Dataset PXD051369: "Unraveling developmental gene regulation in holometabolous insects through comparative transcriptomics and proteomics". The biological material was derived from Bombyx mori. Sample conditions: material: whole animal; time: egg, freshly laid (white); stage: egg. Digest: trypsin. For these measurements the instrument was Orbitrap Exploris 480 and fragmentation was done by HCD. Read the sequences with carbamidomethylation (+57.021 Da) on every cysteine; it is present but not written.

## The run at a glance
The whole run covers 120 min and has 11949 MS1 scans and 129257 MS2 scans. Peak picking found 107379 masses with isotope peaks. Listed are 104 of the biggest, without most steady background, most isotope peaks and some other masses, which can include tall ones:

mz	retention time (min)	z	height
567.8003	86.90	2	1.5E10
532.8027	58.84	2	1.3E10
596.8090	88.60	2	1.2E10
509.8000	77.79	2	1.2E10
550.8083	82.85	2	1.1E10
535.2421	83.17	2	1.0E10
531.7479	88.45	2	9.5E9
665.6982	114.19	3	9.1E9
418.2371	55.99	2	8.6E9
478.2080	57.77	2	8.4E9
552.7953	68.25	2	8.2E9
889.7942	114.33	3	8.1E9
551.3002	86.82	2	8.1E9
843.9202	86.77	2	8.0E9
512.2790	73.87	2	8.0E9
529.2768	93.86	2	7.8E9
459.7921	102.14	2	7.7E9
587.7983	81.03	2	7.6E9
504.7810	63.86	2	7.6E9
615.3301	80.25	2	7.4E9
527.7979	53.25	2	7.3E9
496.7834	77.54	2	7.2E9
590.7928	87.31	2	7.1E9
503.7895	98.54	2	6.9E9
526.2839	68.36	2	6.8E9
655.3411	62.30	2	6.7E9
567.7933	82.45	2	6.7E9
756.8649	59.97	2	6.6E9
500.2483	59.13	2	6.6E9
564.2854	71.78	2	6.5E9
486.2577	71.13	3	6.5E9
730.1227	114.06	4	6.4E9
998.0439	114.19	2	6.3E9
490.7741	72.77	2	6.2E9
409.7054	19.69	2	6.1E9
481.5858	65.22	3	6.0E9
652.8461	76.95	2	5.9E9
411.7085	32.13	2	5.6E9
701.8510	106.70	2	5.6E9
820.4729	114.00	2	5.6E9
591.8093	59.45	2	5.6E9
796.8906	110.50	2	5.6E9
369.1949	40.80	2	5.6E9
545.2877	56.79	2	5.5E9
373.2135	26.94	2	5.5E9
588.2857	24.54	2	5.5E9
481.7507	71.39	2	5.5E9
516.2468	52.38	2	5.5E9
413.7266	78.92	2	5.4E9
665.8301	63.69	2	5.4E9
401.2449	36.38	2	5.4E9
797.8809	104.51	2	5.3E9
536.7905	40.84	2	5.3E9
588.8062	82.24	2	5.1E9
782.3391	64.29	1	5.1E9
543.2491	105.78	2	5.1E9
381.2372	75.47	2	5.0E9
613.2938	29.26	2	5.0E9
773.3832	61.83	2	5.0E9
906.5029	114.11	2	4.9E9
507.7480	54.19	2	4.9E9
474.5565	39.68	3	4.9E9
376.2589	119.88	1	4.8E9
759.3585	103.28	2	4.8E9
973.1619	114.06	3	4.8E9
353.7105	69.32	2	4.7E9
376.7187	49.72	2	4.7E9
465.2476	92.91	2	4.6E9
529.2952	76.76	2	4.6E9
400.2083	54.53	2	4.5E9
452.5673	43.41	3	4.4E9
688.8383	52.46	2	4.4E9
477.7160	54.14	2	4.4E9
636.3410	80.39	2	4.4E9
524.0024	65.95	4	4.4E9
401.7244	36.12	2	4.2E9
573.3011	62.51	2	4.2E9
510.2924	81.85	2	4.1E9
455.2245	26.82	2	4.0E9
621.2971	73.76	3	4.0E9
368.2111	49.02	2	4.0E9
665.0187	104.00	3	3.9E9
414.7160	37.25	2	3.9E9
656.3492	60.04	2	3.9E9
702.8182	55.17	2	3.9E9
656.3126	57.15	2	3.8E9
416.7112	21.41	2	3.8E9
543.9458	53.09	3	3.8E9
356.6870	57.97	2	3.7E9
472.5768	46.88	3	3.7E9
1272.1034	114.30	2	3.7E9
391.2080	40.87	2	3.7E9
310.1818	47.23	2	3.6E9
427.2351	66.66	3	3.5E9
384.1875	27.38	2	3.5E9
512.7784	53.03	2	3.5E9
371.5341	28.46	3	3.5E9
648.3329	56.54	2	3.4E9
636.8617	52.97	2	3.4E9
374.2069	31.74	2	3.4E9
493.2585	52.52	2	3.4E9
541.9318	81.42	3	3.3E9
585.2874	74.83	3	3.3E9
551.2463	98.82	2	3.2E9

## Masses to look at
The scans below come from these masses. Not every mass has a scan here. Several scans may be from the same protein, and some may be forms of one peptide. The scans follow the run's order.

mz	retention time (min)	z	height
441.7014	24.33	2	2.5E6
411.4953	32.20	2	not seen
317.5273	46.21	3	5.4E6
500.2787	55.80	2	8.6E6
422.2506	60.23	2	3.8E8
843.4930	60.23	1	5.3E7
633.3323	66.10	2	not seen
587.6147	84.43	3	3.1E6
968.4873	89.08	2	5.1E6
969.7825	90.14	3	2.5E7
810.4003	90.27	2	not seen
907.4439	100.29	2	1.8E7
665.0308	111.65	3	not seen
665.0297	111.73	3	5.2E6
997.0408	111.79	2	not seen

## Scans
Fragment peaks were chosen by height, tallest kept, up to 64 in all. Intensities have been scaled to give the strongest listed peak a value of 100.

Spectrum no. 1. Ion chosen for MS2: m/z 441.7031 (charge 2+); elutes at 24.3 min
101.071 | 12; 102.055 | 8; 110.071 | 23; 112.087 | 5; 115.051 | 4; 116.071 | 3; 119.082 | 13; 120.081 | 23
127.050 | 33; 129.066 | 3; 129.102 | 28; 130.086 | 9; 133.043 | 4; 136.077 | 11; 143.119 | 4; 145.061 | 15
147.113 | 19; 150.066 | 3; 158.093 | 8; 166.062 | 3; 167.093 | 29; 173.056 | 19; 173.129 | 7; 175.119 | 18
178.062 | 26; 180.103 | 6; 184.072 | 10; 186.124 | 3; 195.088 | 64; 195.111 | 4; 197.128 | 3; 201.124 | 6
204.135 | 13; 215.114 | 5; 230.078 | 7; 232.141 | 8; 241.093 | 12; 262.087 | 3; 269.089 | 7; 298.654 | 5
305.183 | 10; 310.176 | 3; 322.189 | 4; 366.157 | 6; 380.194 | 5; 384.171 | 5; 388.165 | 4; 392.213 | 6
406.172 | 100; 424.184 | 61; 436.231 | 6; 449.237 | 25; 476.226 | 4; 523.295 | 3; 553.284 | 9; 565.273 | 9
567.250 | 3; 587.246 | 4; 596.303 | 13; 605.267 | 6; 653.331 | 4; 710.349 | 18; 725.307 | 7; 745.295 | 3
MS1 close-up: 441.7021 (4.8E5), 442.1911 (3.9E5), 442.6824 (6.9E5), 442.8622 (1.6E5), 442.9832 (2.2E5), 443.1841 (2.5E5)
Candidate peptides: {"GDGGFGSTGK": "99%"}
Labelled peaks: 129.102 -> y1-H2O; 449.237 -> y5; 120.081 -> immonium F; 147.113 -> y1; 173.056 -> b2; 710.349 -> y8; 145.061 -> a2; 596.303 -> y6; 204.135 -> y2; 305.183 -> y3; 130.086 -> y1-NH3; 269.089 -> b4-H2O; 230.078 -> b3; 392.213 -> y4; 298.654 -> y6 2+; 653.331 -> y7; 186.124 -> y2-H2O

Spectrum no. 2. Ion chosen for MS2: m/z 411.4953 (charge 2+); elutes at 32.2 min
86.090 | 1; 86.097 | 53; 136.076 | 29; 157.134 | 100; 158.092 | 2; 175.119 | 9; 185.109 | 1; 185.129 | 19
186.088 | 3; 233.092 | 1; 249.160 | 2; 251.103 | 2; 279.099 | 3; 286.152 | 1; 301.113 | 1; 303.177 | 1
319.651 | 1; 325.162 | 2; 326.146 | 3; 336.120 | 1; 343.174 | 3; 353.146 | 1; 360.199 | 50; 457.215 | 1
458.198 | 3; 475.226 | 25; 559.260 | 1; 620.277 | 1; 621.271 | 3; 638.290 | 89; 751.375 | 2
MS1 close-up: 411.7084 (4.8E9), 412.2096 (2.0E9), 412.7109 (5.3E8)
Candidate peptides: no confident match

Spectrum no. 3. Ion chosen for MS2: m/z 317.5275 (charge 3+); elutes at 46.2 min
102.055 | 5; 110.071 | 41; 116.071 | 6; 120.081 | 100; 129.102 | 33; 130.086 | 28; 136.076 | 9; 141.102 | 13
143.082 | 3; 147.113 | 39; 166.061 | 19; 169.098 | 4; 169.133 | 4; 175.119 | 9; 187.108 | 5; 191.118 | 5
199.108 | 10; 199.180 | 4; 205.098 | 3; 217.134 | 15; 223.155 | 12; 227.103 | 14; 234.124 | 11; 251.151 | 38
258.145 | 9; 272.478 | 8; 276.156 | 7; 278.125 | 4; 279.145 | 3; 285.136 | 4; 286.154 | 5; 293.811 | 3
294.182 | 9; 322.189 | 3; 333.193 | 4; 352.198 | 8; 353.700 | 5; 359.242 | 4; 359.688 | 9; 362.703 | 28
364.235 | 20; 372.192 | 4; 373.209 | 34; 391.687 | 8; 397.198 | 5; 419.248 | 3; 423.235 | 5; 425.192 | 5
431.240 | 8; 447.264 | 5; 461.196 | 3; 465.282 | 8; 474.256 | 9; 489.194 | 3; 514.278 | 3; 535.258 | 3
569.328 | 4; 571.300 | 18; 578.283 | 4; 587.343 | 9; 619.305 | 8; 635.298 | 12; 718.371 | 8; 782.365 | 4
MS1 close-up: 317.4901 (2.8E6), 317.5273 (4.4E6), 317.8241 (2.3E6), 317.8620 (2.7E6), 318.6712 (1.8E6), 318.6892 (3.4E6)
Candidate peptides: {"IIHLTPEK": "99%"}
Labelled peaks: 110.071 -> immonium H; 147.113 -> y1; 373.209 -> y3; 129.102 -> y1-H2O; 130.086 -> y1-NH3; 362.703 -> y6 2+; 364.235 -> b3; 258.145 -> y2-H2O; 587.343 -> y5; 474.256 -> y4; 352.198 -> internal HLT; 465.282 -> internal IHLT; 276.156 -> y2; 187.108 -> y3 2+; 102.055 -> immonium E; 353.700 -> y6-H2O 2+; 569.328 -> y5-H2O; 199.180 -> a2; 419.248 -> y7 2+

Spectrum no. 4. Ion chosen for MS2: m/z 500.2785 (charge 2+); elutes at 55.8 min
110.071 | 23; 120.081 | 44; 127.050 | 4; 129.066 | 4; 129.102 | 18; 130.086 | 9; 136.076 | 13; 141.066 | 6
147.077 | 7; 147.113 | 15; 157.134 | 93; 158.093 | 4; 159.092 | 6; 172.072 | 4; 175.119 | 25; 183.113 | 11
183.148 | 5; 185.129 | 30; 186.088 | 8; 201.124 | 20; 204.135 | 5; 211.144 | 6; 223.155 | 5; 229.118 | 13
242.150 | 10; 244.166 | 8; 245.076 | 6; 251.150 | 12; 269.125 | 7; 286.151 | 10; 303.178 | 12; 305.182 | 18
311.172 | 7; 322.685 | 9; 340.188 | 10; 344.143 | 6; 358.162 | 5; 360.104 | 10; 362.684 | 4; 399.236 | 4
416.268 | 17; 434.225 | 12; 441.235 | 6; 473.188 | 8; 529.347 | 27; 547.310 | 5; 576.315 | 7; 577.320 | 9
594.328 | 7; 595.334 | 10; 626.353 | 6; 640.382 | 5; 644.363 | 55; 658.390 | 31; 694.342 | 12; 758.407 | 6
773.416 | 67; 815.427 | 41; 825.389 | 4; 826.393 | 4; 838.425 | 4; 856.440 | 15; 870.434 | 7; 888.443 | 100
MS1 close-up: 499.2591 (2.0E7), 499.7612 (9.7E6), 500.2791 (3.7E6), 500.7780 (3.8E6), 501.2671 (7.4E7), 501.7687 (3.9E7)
Candidate peptides: {"ALGNPLETGK": "99%"}
Labelled peaks: 157.134 -> a2; 644.363 -> y6; 815.427 -> y8; 185.129 -> b2; 129.102 -> y1-H2O; 305.182 -> y3; 147.113 -> y1; 434.225 -> y4; 340.188 -> internal PLE; 242.150 -> b3; 130.086 -> y1-NH3; 322.685 -> y6 2+; 269.125 -> internal GNP; 758.407 -> y7; 441.235 -> internal PLET; 626.353 -> y6-H2O; 204.135 -> y2; 547.310 -> y5
Likely also present: IDDELIQR [z=2] - 175.119 -> y1; 229.118 -> b2; 303.178 -> y2; 344.143 -> b3; 473.188 -> b4; 529.347 -> y4; 658.390 -> y5; 773.416 -> y6; 888.443 -> y7

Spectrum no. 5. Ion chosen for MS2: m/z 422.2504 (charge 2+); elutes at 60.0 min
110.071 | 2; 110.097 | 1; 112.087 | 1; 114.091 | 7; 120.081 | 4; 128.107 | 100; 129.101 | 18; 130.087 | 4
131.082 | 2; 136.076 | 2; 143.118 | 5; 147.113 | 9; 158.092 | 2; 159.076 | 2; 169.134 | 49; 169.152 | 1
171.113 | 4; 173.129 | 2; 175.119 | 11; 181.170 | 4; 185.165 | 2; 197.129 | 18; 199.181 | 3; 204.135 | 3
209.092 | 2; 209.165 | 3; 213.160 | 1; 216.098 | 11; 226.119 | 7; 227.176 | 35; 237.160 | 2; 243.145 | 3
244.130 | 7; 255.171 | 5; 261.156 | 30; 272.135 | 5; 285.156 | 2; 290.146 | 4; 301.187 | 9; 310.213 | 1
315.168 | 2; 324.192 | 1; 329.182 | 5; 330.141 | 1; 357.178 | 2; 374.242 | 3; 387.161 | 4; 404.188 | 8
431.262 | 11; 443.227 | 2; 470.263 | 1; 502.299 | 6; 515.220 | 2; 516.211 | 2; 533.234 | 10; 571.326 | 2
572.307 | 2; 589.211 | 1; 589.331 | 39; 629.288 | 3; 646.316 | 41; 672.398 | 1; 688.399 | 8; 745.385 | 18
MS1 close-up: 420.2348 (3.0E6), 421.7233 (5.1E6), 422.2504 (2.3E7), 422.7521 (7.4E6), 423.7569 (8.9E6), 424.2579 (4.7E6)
Candidate peptides: {"LIDQINK": "95%"}
Labelled peaks: 227.176 -> b2; 261.156 -> y2; 129.101 -> y1-H2O; 147.113 -> y1; 244.130 -> y2-NH3; 502.299 -> y4; 130.087 -> y1-NH3; 209.165 -> b2-H2O; 243.145 -> y2-H2O; 374.242 -> y3; 199.181 -> a2; 470.263 -> b4; 324.192 -> b3-H2O

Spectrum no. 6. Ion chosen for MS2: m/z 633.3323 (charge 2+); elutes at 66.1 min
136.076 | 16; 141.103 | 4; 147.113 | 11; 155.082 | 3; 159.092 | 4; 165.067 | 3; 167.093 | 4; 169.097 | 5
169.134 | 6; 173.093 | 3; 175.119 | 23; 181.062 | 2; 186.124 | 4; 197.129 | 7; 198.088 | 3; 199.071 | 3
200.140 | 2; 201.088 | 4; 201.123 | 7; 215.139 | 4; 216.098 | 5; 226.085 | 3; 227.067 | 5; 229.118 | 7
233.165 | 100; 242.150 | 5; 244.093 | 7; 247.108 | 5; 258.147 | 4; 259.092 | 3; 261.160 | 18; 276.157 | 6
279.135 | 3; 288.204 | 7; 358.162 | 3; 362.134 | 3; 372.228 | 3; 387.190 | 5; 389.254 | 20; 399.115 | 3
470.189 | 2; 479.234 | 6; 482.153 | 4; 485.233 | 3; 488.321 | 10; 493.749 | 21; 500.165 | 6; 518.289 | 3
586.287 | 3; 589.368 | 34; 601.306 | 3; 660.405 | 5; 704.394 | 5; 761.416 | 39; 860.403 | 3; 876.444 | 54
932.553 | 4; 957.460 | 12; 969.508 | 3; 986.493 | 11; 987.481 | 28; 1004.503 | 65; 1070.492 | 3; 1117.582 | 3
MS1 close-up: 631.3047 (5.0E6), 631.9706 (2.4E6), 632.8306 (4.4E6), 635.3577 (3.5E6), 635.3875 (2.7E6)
Candidate peptides: none found
A peptide near this m/z would explain some peaks: FIQDGDTVTLR [z=2] - 175.119 -> y1; 261.160 -> b2; 288.204 -> y2; 389.254 -> y3; 488.321 -> y4; 589.368 -> y5; 704.394 -> y6; 761.416 -> y7; 876.444 -> y8; 1004.503 -> y9; 1117.582 -> y10

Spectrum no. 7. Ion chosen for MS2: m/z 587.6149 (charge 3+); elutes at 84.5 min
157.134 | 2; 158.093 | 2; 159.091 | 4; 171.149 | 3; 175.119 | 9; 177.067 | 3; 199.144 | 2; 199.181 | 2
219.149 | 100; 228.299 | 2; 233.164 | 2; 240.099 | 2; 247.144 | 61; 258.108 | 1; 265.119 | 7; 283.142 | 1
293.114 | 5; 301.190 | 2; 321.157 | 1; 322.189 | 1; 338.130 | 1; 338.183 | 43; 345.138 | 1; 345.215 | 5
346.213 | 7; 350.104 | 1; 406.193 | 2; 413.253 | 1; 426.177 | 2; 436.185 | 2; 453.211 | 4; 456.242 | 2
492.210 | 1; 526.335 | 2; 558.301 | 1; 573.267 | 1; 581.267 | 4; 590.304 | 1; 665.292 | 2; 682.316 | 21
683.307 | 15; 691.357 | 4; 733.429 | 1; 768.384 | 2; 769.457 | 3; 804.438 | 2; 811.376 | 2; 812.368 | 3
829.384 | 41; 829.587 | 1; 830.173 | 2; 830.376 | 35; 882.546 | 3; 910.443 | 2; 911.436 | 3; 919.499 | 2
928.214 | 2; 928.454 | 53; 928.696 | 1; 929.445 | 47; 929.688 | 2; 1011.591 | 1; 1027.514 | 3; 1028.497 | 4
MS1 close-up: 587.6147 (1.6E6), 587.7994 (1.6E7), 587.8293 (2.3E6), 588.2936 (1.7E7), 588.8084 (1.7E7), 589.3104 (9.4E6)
Candidate peptides: unassigned
A peptide near this m/z would explain some peaks: FVVFTQDYR [z=2] - 175.119 -> y1; 247.144 -> b2; 338.183 -> y2; 346.213 -> b3; 453.211 -> y3; 581.267 -> y4; 682.316 -> y5; 829.384 -> y6; 928.454 -> y7; 1027.514 -> y8

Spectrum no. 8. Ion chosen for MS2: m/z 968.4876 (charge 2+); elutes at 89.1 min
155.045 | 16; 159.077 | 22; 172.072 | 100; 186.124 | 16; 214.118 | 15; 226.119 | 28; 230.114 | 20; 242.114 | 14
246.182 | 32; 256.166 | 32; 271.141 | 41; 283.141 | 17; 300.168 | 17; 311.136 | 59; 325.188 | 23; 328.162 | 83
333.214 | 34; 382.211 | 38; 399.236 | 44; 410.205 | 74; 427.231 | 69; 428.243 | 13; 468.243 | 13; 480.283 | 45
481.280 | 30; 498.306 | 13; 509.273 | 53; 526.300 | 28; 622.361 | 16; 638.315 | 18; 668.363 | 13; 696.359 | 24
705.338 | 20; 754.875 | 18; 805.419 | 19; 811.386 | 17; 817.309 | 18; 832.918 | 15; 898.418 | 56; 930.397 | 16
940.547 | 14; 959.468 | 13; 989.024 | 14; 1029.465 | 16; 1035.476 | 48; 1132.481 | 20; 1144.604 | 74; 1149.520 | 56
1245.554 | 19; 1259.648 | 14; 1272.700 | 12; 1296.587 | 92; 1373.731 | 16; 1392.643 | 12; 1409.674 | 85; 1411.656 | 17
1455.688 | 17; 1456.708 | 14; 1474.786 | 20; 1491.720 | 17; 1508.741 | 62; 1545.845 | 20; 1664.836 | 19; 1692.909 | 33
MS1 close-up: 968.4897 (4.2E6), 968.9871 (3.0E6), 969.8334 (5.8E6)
Candidate peptides: {"GNVGVVLFNHSDTDFSVK via the M+1 peak": "99%"}
Labelled peaks: 172.072 -> b2; 1296.587 -> y11; 1409.674 -> y12; 328.162 -> b4; 410.205 -> b5-NH3; 427.231 -> b5; 1508.741 -> y13; 311.136 -> b4-NH3; 1149.520 -> y10; 898.418 -> y8; 509.273 -> b6-NH3; 1035.476 -> y9; 480.283 -> y4; 399.236 -> a5; 271.141 -> b3; 333.214 -> y3; 246.182 -> y2; 256.166 -> internal VGV; 526.300 -> b6; 696.359 -> y6; 705.338 -> y12 2+; 1664.836 -> y15; 754.875 -> y13 2+; 300.168 -> a4; 1455.688 -> b14; 1491.720 -> y13-NH3; 811.386 -> y7; 155.045 -> b2-NH3; 186.124 -> internal NV-CO; 622.361 -> b7-NH3; 832.918 -> y15 2+; 214.118 -> internal NV; 959.468 -> precursor-NH3 2+; 498.306 -> a6; 1392.643 -> y12-NH3

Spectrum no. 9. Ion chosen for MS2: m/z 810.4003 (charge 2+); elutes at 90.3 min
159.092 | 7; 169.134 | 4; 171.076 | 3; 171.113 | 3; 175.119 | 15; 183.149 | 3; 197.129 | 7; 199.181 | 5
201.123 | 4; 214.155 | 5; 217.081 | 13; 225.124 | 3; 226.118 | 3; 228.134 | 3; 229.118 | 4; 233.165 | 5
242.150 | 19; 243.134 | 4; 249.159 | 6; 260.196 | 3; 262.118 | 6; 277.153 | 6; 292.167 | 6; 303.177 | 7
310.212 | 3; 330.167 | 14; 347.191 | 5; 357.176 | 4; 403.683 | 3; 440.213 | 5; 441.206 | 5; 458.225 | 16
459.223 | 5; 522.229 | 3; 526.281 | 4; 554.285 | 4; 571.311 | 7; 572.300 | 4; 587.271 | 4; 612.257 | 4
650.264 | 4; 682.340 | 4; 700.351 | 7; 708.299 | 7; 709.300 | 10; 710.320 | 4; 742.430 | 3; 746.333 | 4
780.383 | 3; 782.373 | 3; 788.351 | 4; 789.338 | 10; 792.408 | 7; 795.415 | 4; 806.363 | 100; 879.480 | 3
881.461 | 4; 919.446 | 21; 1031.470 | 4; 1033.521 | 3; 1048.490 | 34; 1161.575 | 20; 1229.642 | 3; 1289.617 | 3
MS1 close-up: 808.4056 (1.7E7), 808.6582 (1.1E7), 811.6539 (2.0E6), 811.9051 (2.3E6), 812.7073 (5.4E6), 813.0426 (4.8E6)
Candidate peptides: {"TDLQIELPPGCYGR via the M+1 peak": "99%"}
Labelled peaks: 806.363 -> y7; 1048.490 -> y9; 919.446 -> y8; 1161.575 -> y10; 242.150 -> internal LQ; 458.225 -> b4; 175.119 -> y1; 330.167 -> b3; 217.081 -> b2; 789.338 -> y7-NH3; 571.311 -> b5; 700.351 -> b6; 214.155 -> internal LQ-CO; 440.213 -> b4-H2O; 201.123 -> internal DL-CO; 554.285 -> b5-NH3; 229.118 -> internal DL; 682.340 -> b6-H2O; 612.257 -> y5; 243.134 -> internal IE; 357.176 -> internal DLQ; 1031.470 -> y9-NH3; 225.124 -> internal IE-H2O; 403.683 -> y7 2+

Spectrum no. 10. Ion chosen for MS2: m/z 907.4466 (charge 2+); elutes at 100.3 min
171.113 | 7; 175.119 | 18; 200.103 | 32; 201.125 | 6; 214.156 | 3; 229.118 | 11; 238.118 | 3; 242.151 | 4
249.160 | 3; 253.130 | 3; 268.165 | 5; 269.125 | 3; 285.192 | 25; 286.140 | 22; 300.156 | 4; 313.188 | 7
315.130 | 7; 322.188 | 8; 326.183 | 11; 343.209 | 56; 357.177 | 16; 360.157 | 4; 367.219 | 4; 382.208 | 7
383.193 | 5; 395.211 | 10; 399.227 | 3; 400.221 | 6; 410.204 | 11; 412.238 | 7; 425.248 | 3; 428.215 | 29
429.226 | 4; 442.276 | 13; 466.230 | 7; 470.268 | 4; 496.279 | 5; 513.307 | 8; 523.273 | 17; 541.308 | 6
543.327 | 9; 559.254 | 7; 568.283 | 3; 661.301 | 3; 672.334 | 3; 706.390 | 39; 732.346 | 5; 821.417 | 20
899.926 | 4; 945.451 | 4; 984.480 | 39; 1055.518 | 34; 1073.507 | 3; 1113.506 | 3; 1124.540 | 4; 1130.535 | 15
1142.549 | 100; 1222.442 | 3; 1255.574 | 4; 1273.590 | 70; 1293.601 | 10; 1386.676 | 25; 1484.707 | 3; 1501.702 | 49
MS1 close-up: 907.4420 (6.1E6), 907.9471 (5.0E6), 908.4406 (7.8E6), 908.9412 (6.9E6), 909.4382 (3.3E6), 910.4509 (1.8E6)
Candidate peptides: {"AAGIDLMSAYDYTVPAR": "99%"}
Labelled peaks: 1142.549 -> y10; 1273.590 -> y11; 343.209 -> y3; 1501.702 -> y13; 706.390 -> y6; 984.480 -> y8; 1055.518 -> y9; 200.103 -> b3; 428.215 -> b5; 285.192 -> a4; 1386.676 -> y12; 286.140 -> internal GID; 821.417 -> y7; 175.119 -> y1; 357.177 -> internal AGID; 442.276 -> y4; 410.204 -> b5-H2O; 326.183 -> y3-NH3; 229.118 -> internal ID; 543.327 -> y5; 313.188 -> b4; 171.113 -> internal GI; 201.125 -> internal TV; 400.221 -> a5; 268.165 -> internal VPA; 1255.574 -> y11-H2O; 1124.540 -> y10-H2O; 360.157 -> internal DLM; 242.151 -> internal AGI; 425.248 -> y4-NH3; 672.334 -> b7; 399.227 -> internal GIDL

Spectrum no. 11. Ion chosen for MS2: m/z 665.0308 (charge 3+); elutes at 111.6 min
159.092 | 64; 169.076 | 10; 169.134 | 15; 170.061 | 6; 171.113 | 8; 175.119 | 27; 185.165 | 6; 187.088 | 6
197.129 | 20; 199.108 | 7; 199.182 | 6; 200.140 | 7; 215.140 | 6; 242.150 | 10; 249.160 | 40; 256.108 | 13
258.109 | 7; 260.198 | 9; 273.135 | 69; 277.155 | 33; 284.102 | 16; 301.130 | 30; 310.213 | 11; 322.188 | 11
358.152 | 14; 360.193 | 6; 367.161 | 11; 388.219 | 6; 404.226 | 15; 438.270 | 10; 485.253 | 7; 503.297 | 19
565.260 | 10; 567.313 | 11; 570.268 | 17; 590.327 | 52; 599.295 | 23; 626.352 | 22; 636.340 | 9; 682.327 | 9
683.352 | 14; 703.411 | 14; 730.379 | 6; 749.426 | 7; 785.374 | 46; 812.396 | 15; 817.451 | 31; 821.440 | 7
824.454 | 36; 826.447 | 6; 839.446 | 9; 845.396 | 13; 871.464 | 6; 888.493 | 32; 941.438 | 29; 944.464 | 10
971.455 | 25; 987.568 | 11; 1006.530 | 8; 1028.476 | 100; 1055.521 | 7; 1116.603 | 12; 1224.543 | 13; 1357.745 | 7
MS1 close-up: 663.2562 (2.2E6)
Candidate peptides: {"IYYPVLQEVANLSVTQR": "99%"}
Labelled peaks: 590.327 -> y5; 249.160 -> a2; 277.155 -> b2; 888.493 -> y8; 817.451 -> y7; 175.119 -> y1; 503.297 -> y4; 404.226 -> y3; 703.411 -> y6; 1116.603 -> y10; 310.213 -> internal PVL; 567.313 -> internal PVLQE; 987.568 -> y9; 438.270 -> internal PVLQ; 636.340 -> b5; 1006.530 -> b8; 1357.745 -> y12; 749.426 -> b6; 871.464 -> y8-NH3; 360.193 -> internal YPV

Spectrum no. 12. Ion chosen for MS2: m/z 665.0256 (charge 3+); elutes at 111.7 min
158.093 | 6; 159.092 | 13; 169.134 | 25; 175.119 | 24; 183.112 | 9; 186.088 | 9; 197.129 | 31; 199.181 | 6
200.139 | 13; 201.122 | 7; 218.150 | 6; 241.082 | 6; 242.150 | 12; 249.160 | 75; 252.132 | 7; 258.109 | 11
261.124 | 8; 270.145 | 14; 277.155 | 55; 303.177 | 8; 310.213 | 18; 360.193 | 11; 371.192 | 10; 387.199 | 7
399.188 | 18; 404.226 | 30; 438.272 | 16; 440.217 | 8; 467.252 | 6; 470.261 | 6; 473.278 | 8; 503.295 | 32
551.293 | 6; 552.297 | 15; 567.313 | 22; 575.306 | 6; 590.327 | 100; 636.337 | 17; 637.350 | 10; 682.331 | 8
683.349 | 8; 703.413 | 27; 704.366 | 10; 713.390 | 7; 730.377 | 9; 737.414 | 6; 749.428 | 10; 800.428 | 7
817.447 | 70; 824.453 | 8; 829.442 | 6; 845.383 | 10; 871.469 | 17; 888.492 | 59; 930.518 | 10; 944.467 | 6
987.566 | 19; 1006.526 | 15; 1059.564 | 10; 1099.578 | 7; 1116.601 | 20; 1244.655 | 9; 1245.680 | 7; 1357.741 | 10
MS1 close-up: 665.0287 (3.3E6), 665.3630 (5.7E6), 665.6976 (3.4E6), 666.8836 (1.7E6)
The same precursor as scan 11 and at about the same time. The peaks in common include scan 11's y4, y5, y6, y7, y8, y9, y10 and y12.
Candidate peptides: {"IYYPVLQEVANLSVTQR": "90%"}
Labelled peaks: 590.327 -> y5; 249.160 -> a2; 817.447 -> y7; 888.492 -> y8; 277.155 -> b2; 503.295 -> y4; 197.129 -> internal PV; 404.226 -> y3; 703.413 -> y6; 169.134 -> internal PV-CO; 175.119 -> y1; 567.313 -> internal PVLQE; 1116.601 -> y10; 987.566 -> y9; 310.213 -> internal PVL; 636.337 -> b5; 871.469 -> y8-NH3; 438.272 -> internal PVLQ; 1006.526 -> b8; 242.150 -> internal LQ; 360.193 -> internal YPV; 258.109 -> internal QE; 1357.741 -> y12; 749.428 -> b6; 371.192 -> internal LQE; 183.112 -> internal LS-H2O; 1244.655 -> y11; 186.088 -> internal AN; 303.177 -> y2; 440.217 -> b3; 473.278 -> internal YPVL; 261.124 -> internal YP; 201.122 -> internal LS; 387.199 -> y3-NH3; 800.428 -> y7-NH3; 1099.578 -> y10-NH3; 158.093 -> y1-NH3; 470.261 -> internal VLQE

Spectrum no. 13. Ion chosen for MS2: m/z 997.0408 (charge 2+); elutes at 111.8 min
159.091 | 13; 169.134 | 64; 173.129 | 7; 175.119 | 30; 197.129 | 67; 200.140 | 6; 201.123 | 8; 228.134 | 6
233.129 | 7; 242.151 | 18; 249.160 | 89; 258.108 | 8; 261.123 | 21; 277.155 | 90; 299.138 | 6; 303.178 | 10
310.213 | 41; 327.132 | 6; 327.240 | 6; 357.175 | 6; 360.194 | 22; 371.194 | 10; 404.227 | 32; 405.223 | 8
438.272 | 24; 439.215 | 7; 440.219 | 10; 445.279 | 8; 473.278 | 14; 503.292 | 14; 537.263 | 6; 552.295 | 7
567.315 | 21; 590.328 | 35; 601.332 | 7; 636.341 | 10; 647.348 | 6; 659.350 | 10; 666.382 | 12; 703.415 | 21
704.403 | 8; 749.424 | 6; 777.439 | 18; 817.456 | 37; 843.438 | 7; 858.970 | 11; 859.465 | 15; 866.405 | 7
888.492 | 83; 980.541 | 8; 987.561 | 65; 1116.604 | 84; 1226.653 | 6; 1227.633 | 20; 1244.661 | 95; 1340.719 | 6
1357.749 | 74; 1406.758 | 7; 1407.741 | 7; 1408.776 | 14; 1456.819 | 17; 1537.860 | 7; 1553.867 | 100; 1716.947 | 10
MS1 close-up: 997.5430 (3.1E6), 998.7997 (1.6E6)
Same neutral mass as scan 11, at another charge and at about the same time. Recurring here: that scan's y4, y5, y6, y7, y8, y9, y10 and y12.
Candidate peptides: {"IYYPVLQEVANLSVTQR": "99%"}
Labelled peaks: 1553.867 -> y14; 1244.661 -> y11; 277.155 -> b2; 249.160 -> a2; 1116.604 -> y10; 888.492 -> y8; 1357.749 -> y12; 197.129 -> internal PV; 987.561 -> y9; 169.134 -> internal PV-CO; 310.213 -> internal PVL; 817.456 -> y7; 590.328 -> y5; 404.227 -> y3; 175.119 -> y1; 438.272 -> internal PVLQ; 360.194 -> internal YPV; 261.123 -> internal YP; 567.315 -> internal PVLQE; 703.415 -> y6; 1227.633 -> y11-NH3; 242.151 -> internal LQ; 777.439 -> y14 2+; 1456.819 -> y13; 859.465 -> y15 2+ 13C; 503.292 -> y4; 473.278 -> internal YPVL; 666.382 -> internal PVLQEV; 858.970 -> y15 2+; 440.219 -> b3; 636.341 -> b5; 303.178 -> y2; 1716.947 -> y15; 371.194 -> internal LQE; 201.123 -> internal LS; 258.108 -> internal QE; 173.129 -> internal LS-CO; 233.129 -> internal YP-CO; 1226.653 -> y11-H2O; 327.132 -> internal YY; 299.138 -> internal YY-CO; 228.134 -> internal NL; 749.424 -> b6; 1340.719 -> y12-NH3; 357.175 -> internal QEV; 200.140 -> internal NL-CO

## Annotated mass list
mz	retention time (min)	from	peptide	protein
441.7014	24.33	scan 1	GDGGFGSTGK	Deoxyuridine 5'-triphosphate nucleotidohydrolase (A0A8R2ALK9)
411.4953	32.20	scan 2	unlabelled	-
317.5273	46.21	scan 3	IIHLTPEK	CSD domain-containing protein (A0A8R1WNZ1)
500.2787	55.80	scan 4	ALGNPLETGK	CSD domain-containing protein (A0A8R1WNZ1)
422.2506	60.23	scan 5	LIDQINK	Uncharacterized protein (A0A8R2LXE6)
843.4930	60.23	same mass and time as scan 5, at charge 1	LIDQINK	Uncharacterized protein (A0A8R2LXE6)
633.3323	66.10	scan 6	unlabelled	-
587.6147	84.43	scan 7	unlabelled	-
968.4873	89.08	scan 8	GNVGVVLFNHSDTDFSVK via the M+1 peak	Deoxyuridine 5'-triphosphate nucleotidohydrolase (A0A8R2ALK9)
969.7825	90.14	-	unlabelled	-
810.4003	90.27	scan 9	TDLQIELPPGCYGR via the M+1 peak	Deoxyuridine 5'-triphosphate nucleotidohydrolase (A0A8R2ALK9)
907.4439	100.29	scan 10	AAGIDLMSAYDYTVPAR	Deoxyuridine 5'-triphosphate nucleotidohydrolase (A0A8R2ALK9)
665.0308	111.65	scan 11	IYYPVLQEVANLSVTQR	Deoxyuridine 5'-triphosphate nucleotidohydrolase (A0A8R2ALK9)
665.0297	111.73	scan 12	IYYPVLQEVANLSVTQR	Deoxyuridine 5'-triphosphate nucleotidohydrolase (A0A8R2ALK9)
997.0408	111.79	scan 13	IYYPVLQEVANLSVTQR	Deoxyuridine 5'-triphosphate nucleotidohydrolase (A0A8R2ALK9)

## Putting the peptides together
- Scans 1, 8, 9, 10, 11, 12 and 13: 5 peptides of Deoxyuridine 5'-triphosphate nucleotidohydrolase (101741979, A0A8R2ALK9). These scans cover residues 28-44, 51-64, 90-107 and 120-146 of its 147 residues.
- Scans 3 and 4: 2 peptides of CSD domain-containing protein (A0A8R1WNZ1). These scans cover residues 40-49 and 111-118 of its 127 residues.